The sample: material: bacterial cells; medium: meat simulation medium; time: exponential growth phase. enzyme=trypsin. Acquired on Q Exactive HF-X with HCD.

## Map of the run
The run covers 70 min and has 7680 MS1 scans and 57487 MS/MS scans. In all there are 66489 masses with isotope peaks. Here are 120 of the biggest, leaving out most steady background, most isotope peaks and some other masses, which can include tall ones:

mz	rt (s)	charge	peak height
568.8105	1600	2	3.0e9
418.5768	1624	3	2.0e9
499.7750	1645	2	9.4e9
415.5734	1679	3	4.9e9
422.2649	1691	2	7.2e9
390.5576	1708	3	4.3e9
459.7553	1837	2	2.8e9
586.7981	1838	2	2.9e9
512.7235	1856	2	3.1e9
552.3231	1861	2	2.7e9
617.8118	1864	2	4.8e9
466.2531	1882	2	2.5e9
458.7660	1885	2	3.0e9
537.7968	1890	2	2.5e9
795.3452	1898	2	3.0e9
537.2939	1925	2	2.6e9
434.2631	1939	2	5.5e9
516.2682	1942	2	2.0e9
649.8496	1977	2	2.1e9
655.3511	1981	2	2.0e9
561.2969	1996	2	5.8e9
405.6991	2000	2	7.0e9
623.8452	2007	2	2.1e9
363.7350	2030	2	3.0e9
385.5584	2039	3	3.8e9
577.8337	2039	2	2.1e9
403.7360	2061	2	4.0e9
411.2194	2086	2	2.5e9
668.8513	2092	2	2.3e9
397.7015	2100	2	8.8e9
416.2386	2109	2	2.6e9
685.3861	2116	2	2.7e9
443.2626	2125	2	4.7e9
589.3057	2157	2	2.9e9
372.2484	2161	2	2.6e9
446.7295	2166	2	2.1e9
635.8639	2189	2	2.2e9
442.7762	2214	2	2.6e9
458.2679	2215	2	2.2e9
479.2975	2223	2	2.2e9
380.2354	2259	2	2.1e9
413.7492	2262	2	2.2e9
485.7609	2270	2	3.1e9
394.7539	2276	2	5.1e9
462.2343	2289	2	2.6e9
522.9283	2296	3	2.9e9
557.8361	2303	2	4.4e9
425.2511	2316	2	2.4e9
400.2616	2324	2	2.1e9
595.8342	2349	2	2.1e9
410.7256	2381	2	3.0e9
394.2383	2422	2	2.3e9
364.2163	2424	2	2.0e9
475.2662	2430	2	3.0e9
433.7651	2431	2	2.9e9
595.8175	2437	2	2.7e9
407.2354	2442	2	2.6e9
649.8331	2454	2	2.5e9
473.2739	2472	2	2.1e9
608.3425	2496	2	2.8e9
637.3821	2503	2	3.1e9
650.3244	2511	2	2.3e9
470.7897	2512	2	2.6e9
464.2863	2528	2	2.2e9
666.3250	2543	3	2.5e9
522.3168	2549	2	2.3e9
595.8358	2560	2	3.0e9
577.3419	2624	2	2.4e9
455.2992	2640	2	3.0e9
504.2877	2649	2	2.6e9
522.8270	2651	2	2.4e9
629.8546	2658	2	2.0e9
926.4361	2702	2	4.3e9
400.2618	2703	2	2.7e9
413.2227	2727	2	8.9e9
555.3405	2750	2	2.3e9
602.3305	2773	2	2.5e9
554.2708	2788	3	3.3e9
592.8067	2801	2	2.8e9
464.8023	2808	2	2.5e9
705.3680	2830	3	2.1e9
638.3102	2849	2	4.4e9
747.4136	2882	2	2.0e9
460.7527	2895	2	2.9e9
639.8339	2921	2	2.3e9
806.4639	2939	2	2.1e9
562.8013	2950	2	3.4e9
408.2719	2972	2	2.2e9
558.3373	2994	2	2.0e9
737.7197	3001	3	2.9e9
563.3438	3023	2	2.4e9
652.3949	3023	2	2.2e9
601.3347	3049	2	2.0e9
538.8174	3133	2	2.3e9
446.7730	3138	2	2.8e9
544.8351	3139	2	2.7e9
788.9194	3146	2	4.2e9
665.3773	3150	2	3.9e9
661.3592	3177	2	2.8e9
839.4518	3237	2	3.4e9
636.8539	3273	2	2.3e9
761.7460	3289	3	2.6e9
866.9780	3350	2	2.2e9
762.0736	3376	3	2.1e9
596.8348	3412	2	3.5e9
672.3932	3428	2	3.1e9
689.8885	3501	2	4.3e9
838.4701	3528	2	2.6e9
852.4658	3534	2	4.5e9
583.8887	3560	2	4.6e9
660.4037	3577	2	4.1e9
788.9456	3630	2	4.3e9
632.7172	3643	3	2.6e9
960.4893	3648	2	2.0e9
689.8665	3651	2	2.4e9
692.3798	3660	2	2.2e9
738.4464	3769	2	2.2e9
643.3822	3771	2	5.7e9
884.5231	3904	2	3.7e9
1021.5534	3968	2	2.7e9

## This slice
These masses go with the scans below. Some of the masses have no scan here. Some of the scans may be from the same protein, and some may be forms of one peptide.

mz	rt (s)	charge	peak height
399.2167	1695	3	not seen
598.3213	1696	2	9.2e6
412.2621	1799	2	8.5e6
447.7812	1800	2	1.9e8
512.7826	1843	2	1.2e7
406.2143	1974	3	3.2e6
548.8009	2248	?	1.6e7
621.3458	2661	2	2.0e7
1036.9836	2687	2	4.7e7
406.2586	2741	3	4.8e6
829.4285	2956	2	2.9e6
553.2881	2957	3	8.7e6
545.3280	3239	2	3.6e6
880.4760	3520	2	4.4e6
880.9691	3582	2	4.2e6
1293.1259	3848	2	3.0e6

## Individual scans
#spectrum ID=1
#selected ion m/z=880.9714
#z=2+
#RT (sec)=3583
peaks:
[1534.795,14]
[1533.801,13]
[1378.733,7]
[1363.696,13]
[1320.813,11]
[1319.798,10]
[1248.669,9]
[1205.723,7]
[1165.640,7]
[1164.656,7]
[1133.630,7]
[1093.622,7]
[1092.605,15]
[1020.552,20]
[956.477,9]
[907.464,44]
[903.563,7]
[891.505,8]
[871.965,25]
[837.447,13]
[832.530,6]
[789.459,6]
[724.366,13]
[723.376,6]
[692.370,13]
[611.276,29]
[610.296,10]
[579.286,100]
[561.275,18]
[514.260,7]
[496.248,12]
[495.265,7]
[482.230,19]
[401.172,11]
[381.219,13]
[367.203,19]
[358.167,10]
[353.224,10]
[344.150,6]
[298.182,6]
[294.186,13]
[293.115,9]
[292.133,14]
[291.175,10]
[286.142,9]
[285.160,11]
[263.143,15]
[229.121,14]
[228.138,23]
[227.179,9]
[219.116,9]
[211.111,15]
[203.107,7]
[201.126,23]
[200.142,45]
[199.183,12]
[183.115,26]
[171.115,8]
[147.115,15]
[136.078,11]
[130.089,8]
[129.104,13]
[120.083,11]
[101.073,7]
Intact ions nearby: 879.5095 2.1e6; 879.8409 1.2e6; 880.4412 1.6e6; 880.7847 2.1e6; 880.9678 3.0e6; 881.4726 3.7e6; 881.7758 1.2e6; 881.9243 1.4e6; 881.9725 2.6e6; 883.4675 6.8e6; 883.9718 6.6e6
Top candidate: QVGLDDLISQLPN[Deamidated]GYK
P(correct): 99%
Other possibilities: none
Protein: ABC membrane transporter (ATP-binding protein) required for cytochrome bb' function (cydD, A0A2X0SF69)
Identified fragments:
* 579.29 = y5+
* 200.14 = a2+
* 907.46 = y8+
* 611.28 = b6-NH3+
* 183.12 = int IS-H2O
* 871.97 = prec-H2O++
* 228.14 = b2+
* 201.13 = int IS
* 1020.55 = y9+
* 367.20 = y3+
* 482.23 = y4+
* 211.11 = b2-NH3+
* 147.12 = y1+
* 229.12 = int LD
* 1534.80 = y14+ isotope
* 1533.80 = y14+
* 837.45 = b8-NH3+
* 129.10 = y1-H2O+
* 381.22 = b4-NH3+
* 692.37 = y6+
* 724.37 = b7-NH3+
* 1363.70 = y12+
* 199.18 = int LI-CO
* 496.25 = b5-NH3+
* 401.17 = int GLDD
* 136.08 = immonium Y
* 285.16 = b3+
* 610.30 = b6-H2O+
* 286.14 = int GLD
* 1248.67 = y11+
* 227.18 = int LI
* 171.12 = int GL
* 130.09 = y1-NH3+
* 495.27 = b5-H2O+
* 101.07 = a1+
* 1133.63 = y10+
* 723.38 = b7-H2O+
* 344.15 = int LDD

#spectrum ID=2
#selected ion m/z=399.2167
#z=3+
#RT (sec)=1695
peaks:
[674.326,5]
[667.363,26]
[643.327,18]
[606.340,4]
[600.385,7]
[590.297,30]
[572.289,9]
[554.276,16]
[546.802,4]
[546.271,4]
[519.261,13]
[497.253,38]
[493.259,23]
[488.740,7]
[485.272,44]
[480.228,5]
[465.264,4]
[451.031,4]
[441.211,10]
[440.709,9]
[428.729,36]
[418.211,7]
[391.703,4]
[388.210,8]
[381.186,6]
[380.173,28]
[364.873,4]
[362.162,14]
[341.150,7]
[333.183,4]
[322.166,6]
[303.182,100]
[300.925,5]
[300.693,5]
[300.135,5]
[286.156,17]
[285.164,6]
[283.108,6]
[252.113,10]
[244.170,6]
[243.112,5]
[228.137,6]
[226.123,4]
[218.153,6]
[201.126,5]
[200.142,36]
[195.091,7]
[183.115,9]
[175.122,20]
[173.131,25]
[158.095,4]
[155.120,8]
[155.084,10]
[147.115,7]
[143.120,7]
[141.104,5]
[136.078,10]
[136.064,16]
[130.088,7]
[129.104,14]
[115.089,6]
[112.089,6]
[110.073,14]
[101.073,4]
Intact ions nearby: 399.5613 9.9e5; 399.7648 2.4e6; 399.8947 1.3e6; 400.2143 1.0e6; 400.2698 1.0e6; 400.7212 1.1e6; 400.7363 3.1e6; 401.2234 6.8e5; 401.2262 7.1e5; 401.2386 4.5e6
Top candidate: HNQLLATNER
P(correct): 99%
Other possibilities: none
Protein: ABC membrane transporter (ATP-binding protein) required for cytochrome bb' function (cydD, A0A2X0SF69)
Identified fragments:
* 590.30 = y5+
* 380.17 = b3+
* 493.26 = b4+
* 175.12 = y1+
* 286.16 = y2-H2O+
* 362.16 = b3-H2O+
* 110.07 = immonium H
* 519.26 = y4+
* 252.11 = b2+
* 572.29 = y5-H2O+
* 418.21 = y3+
* 112.09 = immonium R-NH3
* 158.10 = y1-NH3+
* 101.07 = immonium Q
* 606.34 = b5+
* 465.26 = a4+

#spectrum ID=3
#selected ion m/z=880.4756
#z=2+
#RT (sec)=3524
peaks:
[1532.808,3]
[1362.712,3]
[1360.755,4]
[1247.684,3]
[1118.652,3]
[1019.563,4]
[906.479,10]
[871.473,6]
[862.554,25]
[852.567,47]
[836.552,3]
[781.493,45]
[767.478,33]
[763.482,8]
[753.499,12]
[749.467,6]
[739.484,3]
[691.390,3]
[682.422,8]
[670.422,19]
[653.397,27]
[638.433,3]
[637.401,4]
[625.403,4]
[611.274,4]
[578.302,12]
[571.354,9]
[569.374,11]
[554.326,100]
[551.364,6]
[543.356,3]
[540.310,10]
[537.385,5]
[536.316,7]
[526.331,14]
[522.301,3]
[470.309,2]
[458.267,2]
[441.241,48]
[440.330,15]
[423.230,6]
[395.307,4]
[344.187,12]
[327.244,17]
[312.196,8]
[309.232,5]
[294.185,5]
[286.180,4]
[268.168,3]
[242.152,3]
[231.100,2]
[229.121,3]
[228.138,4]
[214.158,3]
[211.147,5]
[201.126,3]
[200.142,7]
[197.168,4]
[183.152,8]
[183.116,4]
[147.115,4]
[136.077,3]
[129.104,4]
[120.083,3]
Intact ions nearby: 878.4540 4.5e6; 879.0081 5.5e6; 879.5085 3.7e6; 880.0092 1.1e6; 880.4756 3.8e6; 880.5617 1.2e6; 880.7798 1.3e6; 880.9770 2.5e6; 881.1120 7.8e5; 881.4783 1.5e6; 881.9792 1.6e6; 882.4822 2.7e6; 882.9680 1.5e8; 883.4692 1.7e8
Compared with scan 1, this peptide measures about 0.99 Da lighter. Recurring here: that scan's b2+ and y1+. Moved by the same mass: scan 1's y5+ to 578.30, y6+ to 691.39, y8+ to 906.48, y9+ to 1019.56, y11+ to 1247.68.
Top candidate: QVGLDDLISQLPNGYK
P(correct): 90%
Other possibilities: none
Protein: ABC membrane transporter (ATP-binding protein) required for cytochrome bb' function (cydD, A0A2X0SF69)
Identified fragments:
* 578.30 = y5+
* 906.48 = y8+
* 200.14 = a2+
* 871.47 = prec-H2O++
* 1019.56 = y9+
* 611.27 = b6-NH3+
* 228.14 = b2+
* 129.10 = y1-H2O+
* 147.12 = y1+
* 691.39 = y6+
* 1532.81 = y14+
* 1362.71 = y12+
* 1247.68 = y11+
* 136.08 = immonium Y

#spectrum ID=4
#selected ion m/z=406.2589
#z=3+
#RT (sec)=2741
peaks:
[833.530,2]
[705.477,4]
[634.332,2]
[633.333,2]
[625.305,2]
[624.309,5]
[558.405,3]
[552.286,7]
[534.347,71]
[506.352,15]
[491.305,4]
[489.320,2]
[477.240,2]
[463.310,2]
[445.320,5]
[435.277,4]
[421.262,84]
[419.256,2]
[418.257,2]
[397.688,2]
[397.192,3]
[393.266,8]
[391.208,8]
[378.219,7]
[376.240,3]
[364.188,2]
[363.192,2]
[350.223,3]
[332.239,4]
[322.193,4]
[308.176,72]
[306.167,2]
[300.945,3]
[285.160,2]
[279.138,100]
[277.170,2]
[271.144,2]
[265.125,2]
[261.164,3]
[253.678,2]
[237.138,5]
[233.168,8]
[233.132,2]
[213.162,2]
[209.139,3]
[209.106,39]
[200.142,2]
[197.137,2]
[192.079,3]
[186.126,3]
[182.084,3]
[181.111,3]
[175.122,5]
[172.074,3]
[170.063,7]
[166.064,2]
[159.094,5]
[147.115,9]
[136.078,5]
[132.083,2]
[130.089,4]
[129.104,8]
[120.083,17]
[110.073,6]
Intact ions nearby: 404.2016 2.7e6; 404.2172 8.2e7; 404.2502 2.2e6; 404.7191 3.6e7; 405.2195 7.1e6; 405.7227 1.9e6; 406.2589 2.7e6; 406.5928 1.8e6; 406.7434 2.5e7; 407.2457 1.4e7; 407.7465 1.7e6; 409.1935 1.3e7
Top candidate: VGNLQFIIGKK
P(correct): 90%
Other possibilities: none
Protein: Large ribosomal subunit protein uL1 (rplA, A0A1D2KCY2)
Identified fragments:
* 120.08 = immonium F
* 147.12 = y1+
* 129.10 = a2+
* 445.32 = y4+
* 705.48 = y6+
* 130.09 = y1-NH3+
* 558.41 = y5+
* 833.53 = y7+
* 271.14 = b3+

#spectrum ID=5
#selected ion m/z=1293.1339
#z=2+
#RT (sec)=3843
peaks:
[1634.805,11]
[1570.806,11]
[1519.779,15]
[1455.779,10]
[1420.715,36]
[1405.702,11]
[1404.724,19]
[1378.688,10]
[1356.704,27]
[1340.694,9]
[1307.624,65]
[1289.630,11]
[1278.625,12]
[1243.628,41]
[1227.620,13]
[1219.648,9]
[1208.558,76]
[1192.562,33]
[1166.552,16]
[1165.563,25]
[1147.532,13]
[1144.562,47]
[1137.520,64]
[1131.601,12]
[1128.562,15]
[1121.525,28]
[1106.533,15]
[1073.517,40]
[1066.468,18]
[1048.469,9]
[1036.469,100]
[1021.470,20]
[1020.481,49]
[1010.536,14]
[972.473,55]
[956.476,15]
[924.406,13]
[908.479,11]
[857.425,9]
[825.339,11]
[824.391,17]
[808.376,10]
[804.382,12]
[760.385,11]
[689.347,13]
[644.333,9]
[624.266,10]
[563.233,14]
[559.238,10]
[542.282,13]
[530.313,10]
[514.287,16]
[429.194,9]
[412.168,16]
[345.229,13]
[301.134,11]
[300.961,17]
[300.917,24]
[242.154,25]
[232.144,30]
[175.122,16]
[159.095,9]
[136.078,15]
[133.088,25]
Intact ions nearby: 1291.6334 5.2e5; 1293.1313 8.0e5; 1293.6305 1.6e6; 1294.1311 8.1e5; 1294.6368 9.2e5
Top candidate: IQGGWFDFDVIVATPDM[Oxidation]M[Oxidation]GQIGR
P(correct): 99%
Other possibilities: none
Protein: Large ribosomal subunit protein uL1 (rplA, A0A1D2KCY2)
Identified fragments:
* 1036.47 = y9+
* 1208.56 = y11+
* 1307.62 = y12+
* 1137.52 = y10+
* 972.47 = y9-CH4SO+
* 1144.56 = y11-CH4SO+
* 1243.63 = y12-CH4SO+
* 1073.52 = y10-CH4SO+
* 1420.72 = y13+
* 232.14 = y2+
* 1165.56 = b10+
* 242.15 = b2+
* 1066.47 = b9+
* 824.39 = y7+
* 175.12 = y1+
* 514.29 = a5+
* 1519.78 = y14+
* 1106.53 = y19-H2O++
* 1147.53 = b10-H2O+
* 689.35 = b6+
* 542.28 = b5+
* 345.23 = y3+
* 1278.63 = b11+
* 804.38 = b7+
* 1634.81 = y15+
* 1289.63 = y12-H2O+
* 760.39 = y14++
* 301.13 = int GGW
* 1570.81 = y15-CH4SO+
* 1455.78 = y14-CH4SO+
* 530.31 = y5+
* 429.19 = int QGGW
* 1048.47 = b9-H2O+
* 159.10 = immonium W

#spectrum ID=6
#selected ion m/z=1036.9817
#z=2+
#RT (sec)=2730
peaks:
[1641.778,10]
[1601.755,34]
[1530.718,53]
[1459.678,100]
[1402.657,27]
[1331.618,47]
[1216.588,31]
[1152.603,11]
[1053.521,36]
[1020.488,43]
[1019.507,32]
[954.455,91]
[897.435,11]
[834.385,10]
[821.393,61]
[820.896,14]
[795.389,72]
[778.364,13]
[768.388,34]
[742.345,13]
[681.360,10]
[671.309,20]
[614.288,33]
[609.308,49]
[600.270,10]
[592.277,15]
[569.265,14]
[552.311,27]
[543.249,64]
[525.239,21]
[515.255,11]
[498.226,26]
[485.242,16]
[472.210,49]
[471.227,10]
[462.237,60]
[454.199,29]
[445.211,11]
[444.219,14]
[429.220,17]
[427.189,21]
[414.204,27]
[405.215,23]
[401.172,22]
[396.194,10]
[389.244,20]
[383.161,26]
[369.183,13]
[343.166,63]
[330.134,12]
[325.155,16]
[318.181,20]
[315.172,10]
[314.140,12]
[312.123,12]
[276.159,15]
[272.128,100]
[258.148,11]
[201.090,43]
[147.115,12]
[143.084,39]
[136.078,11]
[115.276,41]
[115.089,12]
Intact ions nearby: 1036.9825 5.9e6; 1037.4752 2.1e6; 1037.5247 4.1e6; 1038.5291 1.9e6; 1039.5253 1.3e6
Top candidate: AAEAEAAGADYVGESEYLEK
P(correct): 99%
Other possibilities: none
Protein: Large ribosomal subunit protein uL1 (rplA, A0A1D2KCY2)
Identified fragments:
* 1459.68 = y13+
* 272.13 = b3+
* 954.46 = y8+
* 543.25 = b6+
* 343.17 = b4+
* 1530.72 = y14+
* 472.21 = b5+
* 1331.62 = y11+
* 201.09 = int AE
* 143.08 = b2+
* 1053.52 = y9+
* 1601.76 = y15+
* 768.39 = y6+
* 614.29 = b7+
* 1216.59 = y10+
* 454.20 = b5-H2O+
* 552.31 = y4+
* 1402.66 = y12+
* 401.17 = int AEAE
* 525.24 = b6-H2O+
* 389.24 = y3+
* 671.31 = b8+
* 325.16 = b4-H2O+
* 276.16 = y2+
* 742.35 = b9+
* 115.09 = a2+
* 330.13 = int EAE
* 147.12 = y1+
* 312.12 = int EAE-H2O
* 515.26 = a6+
* 136.08 = immonium Y
* 258.15 = y2-H2O+
* 897.44 = y7+
* 315.17 = a4+
* 681.36 = y5+

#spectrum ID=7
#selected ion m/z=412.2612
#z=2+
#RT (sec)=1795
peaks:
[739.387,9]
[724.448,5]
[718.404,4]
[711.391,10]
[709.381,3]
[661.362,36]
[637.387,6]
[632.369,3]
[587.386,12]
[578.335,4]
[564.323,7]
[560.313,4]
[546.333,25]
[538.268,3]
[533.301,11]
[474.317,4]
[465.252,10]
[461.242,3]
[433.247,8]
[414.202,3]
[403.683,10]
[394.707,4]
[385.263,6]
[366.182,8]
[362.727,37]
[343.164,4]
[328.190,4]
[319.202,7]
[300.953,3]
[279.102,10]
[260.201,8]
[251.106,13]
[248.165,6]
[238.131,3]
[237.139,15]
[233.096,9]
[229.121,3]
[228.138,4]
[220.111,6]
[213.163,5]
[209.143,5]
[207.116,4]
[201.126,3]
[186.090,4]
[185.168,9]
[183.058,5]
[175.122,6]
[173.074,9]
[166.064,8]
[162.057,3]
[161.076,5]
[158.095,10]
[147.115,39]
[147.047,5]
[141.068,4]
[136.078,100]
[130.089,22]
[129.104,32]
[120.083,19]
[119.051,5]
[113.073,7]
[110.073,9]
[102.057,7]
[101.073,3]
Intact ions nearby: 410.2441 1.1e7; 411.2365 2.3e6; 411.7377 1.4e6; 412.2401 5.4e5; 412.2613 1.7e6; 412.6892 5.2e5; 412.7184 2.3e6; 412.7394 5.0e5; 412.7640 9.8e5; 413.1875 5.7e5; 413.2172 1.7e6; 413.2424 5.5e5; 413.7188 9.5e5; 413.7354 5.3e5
Top candidate: VHEVVLK
P(correct): 99%
Other possibilities: none
Protein: Large ribosomal subunit protein uL1 (rplA, A0A1D2KCY2)
Identified fragments:
* 147.12 = y1+
* 362.73 = y6++
* 129.10 = y1-H2O+
* 130.09 = y1-NH3+
* 237.14 = b2+
* 587.39 = y5+
* 465.25 = b4+
* 110.07 = immonium H
* 260.20 = y2+
* 366.18 = b3+
* 564.32 = b5+
* 102.06 = immonium E
* 724.45 = y6+
* 209.14 = a2+
* 328.19 = int EVV

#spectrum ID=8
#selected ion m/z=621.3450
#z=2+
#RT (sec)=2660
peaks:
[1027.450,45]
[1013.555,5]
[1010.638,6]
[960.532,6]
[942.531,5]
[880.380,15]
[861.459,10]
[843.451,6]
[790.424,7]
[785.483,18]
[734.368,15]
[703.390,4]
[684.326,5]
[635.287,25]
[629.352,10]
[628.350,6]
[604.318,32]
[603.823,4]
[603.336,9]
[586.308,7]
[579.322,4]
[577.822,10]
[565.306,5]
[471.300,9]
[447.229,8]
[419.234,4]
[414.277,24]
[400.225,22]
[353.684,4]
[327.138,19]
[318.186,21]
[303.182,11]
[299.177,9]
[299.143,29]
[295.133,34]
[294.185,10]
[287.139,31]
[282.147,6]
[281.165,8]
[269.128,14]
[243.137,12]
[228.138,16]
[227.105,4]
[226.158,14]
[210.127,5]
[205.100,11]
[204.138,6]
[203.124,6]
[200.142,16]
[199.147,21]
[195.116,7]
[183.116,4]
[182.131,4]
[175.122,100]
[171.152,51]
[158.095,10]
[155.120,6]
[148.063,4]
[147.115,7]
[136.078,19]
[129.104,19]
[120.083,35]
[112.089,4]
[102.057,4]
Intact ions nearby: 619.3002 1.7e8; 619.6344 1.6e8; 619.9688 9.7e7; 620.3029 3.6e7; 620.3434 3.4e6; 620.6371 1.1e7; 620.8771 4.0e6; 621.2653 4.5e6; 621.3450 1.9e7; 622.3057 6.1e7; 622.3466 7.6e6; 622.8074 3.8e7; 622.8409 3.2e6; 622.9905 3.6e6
Top candidate: no reliable match

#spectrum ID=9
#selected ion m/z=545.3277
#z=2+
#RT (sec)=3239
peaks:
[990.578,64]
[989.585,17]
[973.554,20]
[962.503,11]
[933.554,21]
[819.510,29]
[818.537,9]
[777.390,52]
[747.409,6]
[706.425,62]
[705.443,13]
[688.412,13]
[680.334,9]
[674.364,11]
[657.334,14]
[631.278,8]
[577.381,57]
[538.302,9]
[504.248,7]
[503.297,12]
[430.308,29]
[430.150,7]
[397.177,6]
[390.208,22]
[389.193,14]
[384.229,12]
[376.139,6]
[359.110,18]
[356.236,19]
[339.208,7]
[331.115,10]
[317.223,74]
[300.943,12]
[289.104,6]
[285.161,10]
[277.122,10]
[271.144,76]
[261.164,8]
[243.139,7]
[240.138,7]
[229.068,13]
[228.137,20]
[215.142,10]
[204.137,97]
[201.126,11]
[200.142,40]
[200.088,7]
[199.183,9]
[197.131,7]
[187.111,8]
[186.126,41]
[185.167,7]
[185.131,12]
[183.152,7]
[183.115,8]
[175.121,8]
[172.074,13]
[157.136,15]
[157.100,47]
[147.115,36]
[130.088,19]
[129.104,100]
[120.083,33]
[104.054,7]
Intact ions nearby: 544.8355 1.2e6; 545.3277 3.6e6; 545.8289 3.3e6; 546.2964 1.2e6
Against scan 4, this peptide measures about 127.11 Da lighter. The peaks in common include scan 4's b3+ and y1+. Moved by the same mass: that scan's y7+ to 706.43 (y6+ here).
Top candidate: VGNLQ[Deamidated]FIIGK
P(correct): 99%
Other possibilities: none
Protein: Large ribosomal subunit protein uL1 (rplA, A0A1D2KCY2)
Identified fragments:
* 129.10 = a2+
* 204.14 = y2+
* 271.14 = b3+
* 317.22 = y3+
* 990.58 = y9+
* 706.43 = y6+
* 577.38 = y5+
* 157.10 = b2+
* 186.13 = y2-H2O+
* 200.14 = int NL-CO
* 147.12 = y1+
* 120.08 = immonium F
* 819.51 = y7+
* 430.31 = y4+
* 390.21 = int LQ[Deamidated]F
* 933.55 = y8+
* 973.55 = y9-NH3+
* 228.14 = int NL
* 356.24 = a4+
* 130.09 = y1-NH3+
* 172.07 = int GN
* 503.30 = int LQ[Deamidated]FI
* 384.23 = b4+
* 277.12 = int Q[Deamidated]F
* 215.14 = int LQ[Deamidated]-CO
* 285.16 = int GNL
* 261.16 = int FI
* 187.11 = y2-NH3+
* 243.14 = int LQ[Deamidated]

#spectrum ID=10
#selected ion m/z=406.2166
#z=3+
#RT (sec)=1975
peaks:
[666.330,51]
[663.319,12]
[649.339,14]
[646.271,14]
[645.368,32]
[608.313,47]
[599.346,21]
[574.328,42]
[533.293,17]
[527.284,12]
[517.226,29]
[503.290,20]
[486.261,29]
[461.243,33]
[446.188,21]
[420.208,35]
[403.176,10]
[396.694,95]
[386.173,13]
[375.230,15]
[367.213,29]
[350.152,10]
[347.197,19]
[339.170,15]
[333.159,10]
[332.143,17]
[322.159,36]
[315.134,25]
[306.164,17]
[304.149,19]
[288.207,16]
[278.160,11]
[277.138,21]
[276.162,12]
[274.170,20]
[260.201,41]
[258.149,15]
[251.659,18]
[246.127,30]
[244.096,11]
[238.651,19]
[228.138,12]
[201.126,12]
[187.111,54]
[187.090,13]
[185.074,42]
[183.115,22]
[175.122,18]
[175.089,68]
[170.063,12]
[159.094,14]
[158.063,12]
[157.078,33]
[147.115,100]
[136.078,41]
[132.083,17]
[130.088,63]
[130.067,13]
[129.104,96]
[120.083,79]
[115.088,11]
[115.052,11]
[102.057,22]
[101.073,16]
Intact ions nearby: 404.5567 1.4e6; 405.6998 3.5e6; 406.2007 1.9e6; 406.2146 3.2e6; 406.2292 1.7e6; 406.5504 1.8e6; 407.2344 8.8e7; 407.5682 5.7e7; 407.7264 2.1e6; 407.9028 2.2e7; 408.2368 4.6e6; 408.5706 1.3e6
Top candidate: EVRPSDLNMR
P(correct): 90%
Other possibilities: none
Protein: ArpU family transcriptional regulator (CNY62_01490, A0A1D2KDZ0)
Identified fragments:
* 666.33 = b6-H2O+
* 420.21 = y3+
* 367.21 = b3-H2O+
* 102.06 = a1+
* 175.12 = y1+
* 533.29 = y4+
* 306.16 = y2+
* 201.13 = a2+
* 403.18 = y3-NH3+

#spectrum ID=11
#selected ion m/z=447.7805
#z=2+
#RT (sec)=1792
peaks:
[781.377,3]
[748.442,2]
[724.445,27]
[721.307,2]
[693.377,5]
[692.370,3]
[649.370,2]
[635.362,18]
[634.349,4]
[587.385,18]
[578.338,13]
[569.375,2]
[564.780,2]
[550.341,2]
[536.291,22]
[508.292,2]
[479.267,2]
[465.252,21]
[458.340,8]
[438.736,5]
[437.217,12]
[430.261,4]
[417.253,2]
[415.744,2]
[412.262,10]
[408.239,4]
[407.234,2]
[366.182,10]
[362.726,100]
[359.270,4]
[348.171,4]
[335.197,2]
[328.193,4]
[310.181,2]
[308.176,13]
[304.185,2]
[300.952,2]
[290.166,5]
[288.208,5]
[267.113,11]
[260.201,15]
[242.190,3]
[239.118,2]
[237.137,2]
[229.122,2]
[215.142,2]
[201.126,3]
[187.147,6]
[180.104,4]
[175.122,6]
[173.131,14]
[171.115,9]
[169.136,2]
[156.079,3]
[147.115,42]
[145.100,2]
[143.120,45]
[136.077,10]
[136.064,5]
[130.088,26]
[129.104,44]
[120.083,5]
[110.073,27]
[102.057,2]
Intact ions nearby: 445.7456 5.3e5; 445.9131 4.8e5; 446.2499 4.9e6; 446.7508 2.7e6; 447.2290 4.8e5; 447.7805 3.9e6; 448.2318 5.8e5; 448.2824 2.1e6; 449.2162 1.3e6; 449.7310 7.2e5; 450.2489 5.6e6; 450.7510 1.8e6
Against scan 7, this peptide measures about 71.04 Da heavier. The two peak together, so the shorter may have broken off the longer in the ion source. Recurring here: scan 7's y1+, y2+, y5+, y6+ and y6++. Moved by the same mass: scan 7's b2+ to 308.18 (b3+ here), b3+ to 437.22 (b4+ here), b4+ to 536.29 (b5+ here), b5+ to 635.36 (b6+ here).
Top candidate: AVHEVVLK
P(correct): 99%
Other possibilities: none
Protein: Large ribosomal subunit protein uL1 (rplA, A0A1D2KCY2)
Identified fragments:
* 362.73 = y6++
* 143.12 = a2+
* 129.10 = y1-H2O+
* 147.12 = y1+
* 724.45 = y6+
* 110.07 = immonium H
* 130.09 = y1-NH3+
* 536.29 = b5+
* 465.25 = int VHEV
* 635.36 = b6+
* 587.39 = y5+
* 260.20 = y2+
* 308.18 = b3+
* 437.22 = b4+
* 267.11 = int HE
* 366.18 = int VHE
* 412.26 = y7++
* 171.12 = b2+
* 458.34 = y4+
* 290.17 = b3-H2O+
* 359.27 = y3+
* 348.17 = int VHE-H2O
* 328.19 = int EVV
* 201.13 = int EV-CO
* 242.19 = y2-H2O+
* 239.12 = int HE-CO
* 748.44 = b7+
* 229.12 = int EV
* 237.14 = int VH
* 508.29 = a5+
* 569.38 = y5-H2O+
* 102.06 = immonium E
* 310.18 = int EVV-H2O

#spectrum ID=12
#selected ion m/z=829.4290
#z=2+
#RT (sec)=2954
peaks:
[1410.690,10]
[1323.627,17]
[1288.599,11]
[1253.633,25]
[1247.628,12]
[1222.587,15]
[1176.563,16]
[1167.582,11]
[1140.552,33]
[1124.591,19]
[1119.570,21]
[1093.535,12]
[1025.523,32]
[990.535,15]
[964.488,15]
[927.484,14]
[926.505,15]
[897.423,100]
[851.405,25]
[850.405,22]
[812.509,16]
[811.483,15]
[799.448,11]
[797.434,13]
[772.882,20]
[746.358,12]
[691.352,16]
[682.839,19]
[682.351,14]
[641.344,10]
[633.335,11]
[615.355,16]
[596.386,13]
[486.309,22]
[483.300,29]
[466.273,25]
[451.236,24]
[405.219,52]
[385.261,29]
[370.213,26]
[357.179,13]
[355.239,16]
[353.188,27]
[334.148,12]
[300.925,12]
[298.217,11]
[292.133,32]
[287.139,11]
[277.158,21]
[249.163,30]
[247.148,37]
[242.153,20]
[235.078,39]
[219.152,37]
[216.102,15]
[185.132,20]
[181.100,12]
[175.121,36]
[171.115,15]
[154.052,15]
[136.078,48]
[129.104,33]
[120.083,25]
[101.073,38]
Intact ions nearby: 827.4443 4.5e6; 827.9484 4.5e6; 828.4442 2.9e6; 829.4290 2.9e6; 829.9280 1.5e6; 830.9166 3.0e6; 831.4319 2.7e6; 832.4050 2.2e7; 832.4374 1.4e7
Top candidate: LYQLDKPSFDFER
P(correct): 99%
Other possibilities: none
Protein: ABC membrane transporter (ATP-binding protein) required for cytochrome bb' function (cydD, A0A2X0SF69)
Identified fragments:
* 897.42 = y7+
* 405.22 = b3+
* 136.08 = immonium Y
* 101.07 = immonium Q
* 175.12 = y1+
* 1140.55 = y9+
* 1025.52 = y8+
* 249.16 = a2+
* 1253.63 = y10+
* 120.08 = immonium F
* 451.24 = y3+
* 277.16 = b2+
* 772.88 = y12++
* 682.84 = y11-NH3++
* 691.35 = y11++
* 682.35 = y11-H2O++
* 633.34 = b5+
* 287.14 = y2-NH3+

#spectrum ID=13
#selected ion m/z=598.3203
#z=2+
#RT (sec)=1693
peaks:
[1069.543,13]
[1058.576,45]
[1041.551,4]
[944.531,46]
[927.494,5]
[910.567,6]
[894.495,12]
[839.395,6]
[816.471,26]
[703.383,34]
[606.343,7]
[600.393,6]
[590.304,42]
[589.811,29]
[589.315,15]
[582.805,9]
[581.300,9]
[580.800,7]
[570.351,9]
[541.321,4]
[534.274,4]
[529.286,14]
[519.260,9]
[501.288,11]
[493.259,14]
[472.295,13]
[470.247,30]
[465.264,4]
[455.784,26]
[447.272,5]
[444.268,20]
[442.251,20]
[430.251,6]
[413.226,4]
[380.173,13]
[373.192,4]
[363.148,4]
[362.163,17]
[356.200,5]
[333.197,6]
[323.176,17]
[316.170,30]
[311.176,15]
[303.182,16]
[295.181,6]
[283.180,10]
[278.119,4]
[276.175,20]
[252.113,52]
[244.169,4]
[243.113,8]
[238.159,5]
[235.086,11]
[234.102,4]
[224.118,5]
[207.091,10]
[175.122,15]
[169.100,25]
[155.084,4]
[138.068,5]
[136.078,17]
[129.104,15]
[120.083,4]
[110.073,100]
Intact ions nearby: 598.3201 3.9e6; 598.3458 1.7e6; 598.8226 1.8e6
Same neutral mass as scan 2, in a different charge state and at about the same time. Shared peaks include scan 2's b2+, b3+, b4+, b5+, y1+, y4+ and y5+.
Top candidate: HNQLLATNER
P(correct): 99%
Other possibilities: none
Protein: ABC membrane transporter (ATP-binding protein) required for cytochrome bb' function (cydD, A0A2X0SF69)
Identified fragments:
* 110.07 = immonium H
* 252.11 = b2+
* 944.53 = y8+
* 1058.58 = y9+
* 590.30 = y5+
* 703.38 = y6+
* 589.81 = prec-NH3++
* 816.47 = y7+
* 362.16 = b3-H2O+
* 175.12 = y1+
* 589.32 = prec-H2O++
* 493.26 = b4+
* 380.17 = b3+
* 235.09 = b2-NH3+
* 519.26 = y4+
* 243.11 = int NQ
* 606.34 = b5+
* 356.20 = int NQL
* 224.12 = a2+
* 1041.55 = y9-NH3+
* 234.10 = b2-H2O+
* 363.15 = b3-NH3+
* 465.26 = a4+

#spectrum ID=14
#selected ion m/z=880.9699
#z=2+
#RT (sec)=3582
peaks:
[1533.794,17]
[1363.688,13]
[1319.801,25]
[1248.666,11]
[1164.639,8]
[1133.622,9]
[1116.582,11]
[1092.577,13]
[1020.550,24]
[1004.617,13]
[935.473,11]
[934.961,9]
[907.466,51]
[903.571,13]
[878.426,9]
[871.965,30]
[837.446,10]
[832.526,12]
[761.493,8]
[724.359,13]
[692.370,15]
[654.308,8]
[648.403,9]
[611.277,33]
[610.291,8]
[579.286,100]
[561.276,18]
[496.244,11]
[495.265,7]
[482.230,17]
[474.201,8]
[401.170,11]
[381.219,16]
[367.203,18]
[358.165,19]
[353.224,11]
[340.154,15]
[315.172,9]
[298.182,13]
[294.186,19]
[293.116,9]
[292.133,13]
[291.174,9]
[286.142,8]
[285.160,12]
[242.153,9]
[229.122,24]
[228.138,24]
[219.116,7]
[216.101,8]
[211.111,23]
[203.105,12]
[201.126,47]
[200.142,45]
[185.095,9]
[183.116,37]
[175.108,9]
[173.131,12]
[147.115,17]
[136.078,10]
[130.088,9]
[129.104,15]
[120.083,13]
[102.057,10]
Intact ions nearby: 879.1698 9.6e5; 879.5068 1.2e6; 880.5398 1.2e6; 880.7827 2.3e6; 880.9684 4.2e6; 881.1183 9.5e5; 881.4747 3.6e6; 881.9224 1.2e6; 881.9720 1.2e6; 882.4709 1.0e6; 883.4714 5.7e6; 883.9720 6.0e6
Same precursor as scan 1 and at about the same time. Shared peaks include that scan's y4+, y5+, y6+, y8+, y9+, y11+, y12+ and y14+.
Top candidate: QVGLDDLISQLPN[Deamidated]GYK
P(correct): 99%
Other possibilities: none
Protein: ABC membrane transporter (ATP-binding protein) required for cytochrome bb' function (cydD, A0A2X0SF69)
Identified fragments:
* 579.29 = y5+
* 907.47 = y8+
* 201.13 = int IS
* 200.14 = a2+
* 183.12 = int IS-H2O
* 611.28 = b6-NH3+
* 871.97 = prec-H2O++
* 1020.55 = y9+
* 229.12 = int LD
* 228.14 = b2+
* 211.11 = b2-NH3+
* 367.20 = y3+
* 482.23 = y4+
* 147.12 = y1+
* 1533.79 = y14+
* 381.22 = b4-NH3+
* 129.10 = y1-H2O+
* 692.37 = y6+
* 724.36 = b7-NH3+
* 1363.69 = y12+
* 173.13 = int IS-CO
* 285.16 = b3+
* 1248.67 = y11+
* 496.24 = b5-NH3+
* 401.17 = int GLDD
* 136.08 = immonium Y
* 837.45 = b8-NH3+
* 130.09 = y1-NH3+
* 242.15 = int QL
* 1164.64 = b11-H2O+
* 216.10 = int SQ
* 286.14 = int GLD
* 610.29 = b6-H2O+
* 495.27 = b5-H2O+

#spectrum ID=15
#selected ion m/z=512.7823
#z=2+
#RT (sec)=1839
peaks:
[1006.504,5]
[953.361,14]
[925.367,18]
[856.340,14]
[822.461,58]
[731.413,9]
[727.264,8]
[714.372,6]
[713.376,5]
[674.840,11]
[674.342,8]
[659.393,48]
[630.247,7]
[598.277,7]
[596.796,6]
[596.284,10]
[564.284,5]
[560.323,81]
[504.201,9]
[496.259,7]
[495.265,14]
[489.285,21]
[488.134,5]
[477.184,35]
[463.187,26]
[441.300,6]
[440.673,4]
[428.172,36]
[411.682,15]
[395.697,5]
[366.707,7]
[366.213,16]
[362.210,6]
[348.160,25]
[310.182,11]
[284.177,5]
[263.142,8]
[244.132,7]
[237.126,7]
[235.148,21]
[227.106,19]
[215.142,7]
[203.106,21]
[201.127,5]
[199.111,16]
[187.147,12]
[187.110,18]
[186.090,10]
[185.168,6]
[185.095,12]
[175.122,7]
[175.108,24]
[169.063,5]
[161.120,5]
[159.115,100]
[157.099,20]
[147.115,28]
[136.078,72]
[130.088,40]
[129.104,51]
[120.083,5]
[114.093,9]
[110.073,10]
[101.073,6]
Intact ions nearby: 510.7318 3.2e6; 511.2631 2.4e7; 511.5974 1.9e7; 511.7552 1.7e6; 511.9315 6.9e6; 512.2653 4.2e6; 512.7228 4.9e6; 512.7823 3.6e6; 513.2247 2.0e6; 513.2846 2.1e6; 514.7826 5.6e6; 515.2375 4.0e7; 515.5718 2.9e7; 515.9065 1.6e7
Top candidate: TTYVASVQR
P(correct): 99%
Other possibilities: none
Protein: ABC membrane transporter (ATP-binding protein) required for cytochrome bb' function (cydD, A0A2X0SF69)
Identified fragments:
* 560.32 = y5+
* 136.08 = immonium Y
* 822.46 = y7+
* 659.39 = y6+
* 348.16 = b3-H2O+
* 175.11 = a2+
* 489.29 = y4+
* 203.11 = b2+
* 185.10 = b2-H2O+
* 175.12 = y1+
* 101.07 = immonium Q

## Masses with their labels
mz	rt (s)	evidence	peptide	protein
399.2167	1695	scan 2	HNQLLATNER	cydD
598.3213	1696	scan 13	HNQLLATNER	cydD
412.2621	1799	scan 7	VHEVVLK	rplA
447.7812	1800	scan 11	AVHEVVLK	rplA
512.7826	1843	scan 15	TTYVASVQR	cydD
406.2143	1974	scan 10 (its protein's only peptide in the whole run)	EVRPSDLNMR	ArpU family transcriptional regulator (A0A1D2KDZ0) (rests on one peptide)
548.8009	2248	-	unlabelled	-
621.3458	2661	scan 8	unlabelled	-
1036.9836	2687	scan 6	AAEAEAAGADYVGESEYLEK	rplA
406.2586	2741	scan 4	VGNLQFIIGKK	rplA
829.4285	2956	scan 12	LYQLDKPSFDFER	cydD
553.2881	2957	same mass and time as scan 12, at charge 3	LYQLDKPSFDFER	cydD
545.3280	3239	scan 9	VGNLQ[Deamidated]FIIGK	rplA
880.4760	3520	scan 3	QVGLDDLISQLPNGYK	cydD
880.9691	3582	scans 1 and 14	QVGLDDLISQLPN[Deamidated]GYK	cydD
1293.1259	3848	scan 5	IQGGWFDFDVIVATPDM[Oxidation]M[Oxidation]GQIGR	rplA

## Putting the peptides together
- Scans 1, 2, 3, 12, 13, 14 and 15: 4 peptides of ABC membrane transporter (ATP-binding protein) required for cytochrome bb' function (cydD, A0A2X0SF69). These scans cover residues 302-310, 453-468, 559-568 and 572-584 of its 584 residues.
- Scans 4, 5, 6, 7, 9 and 11: 6 peptides of Large ribosomal subunit protein uL1 (rplA, A0A1D2KCY2). These scans cover residues 84-126, 168-178 and 191-198 of its 230 residues.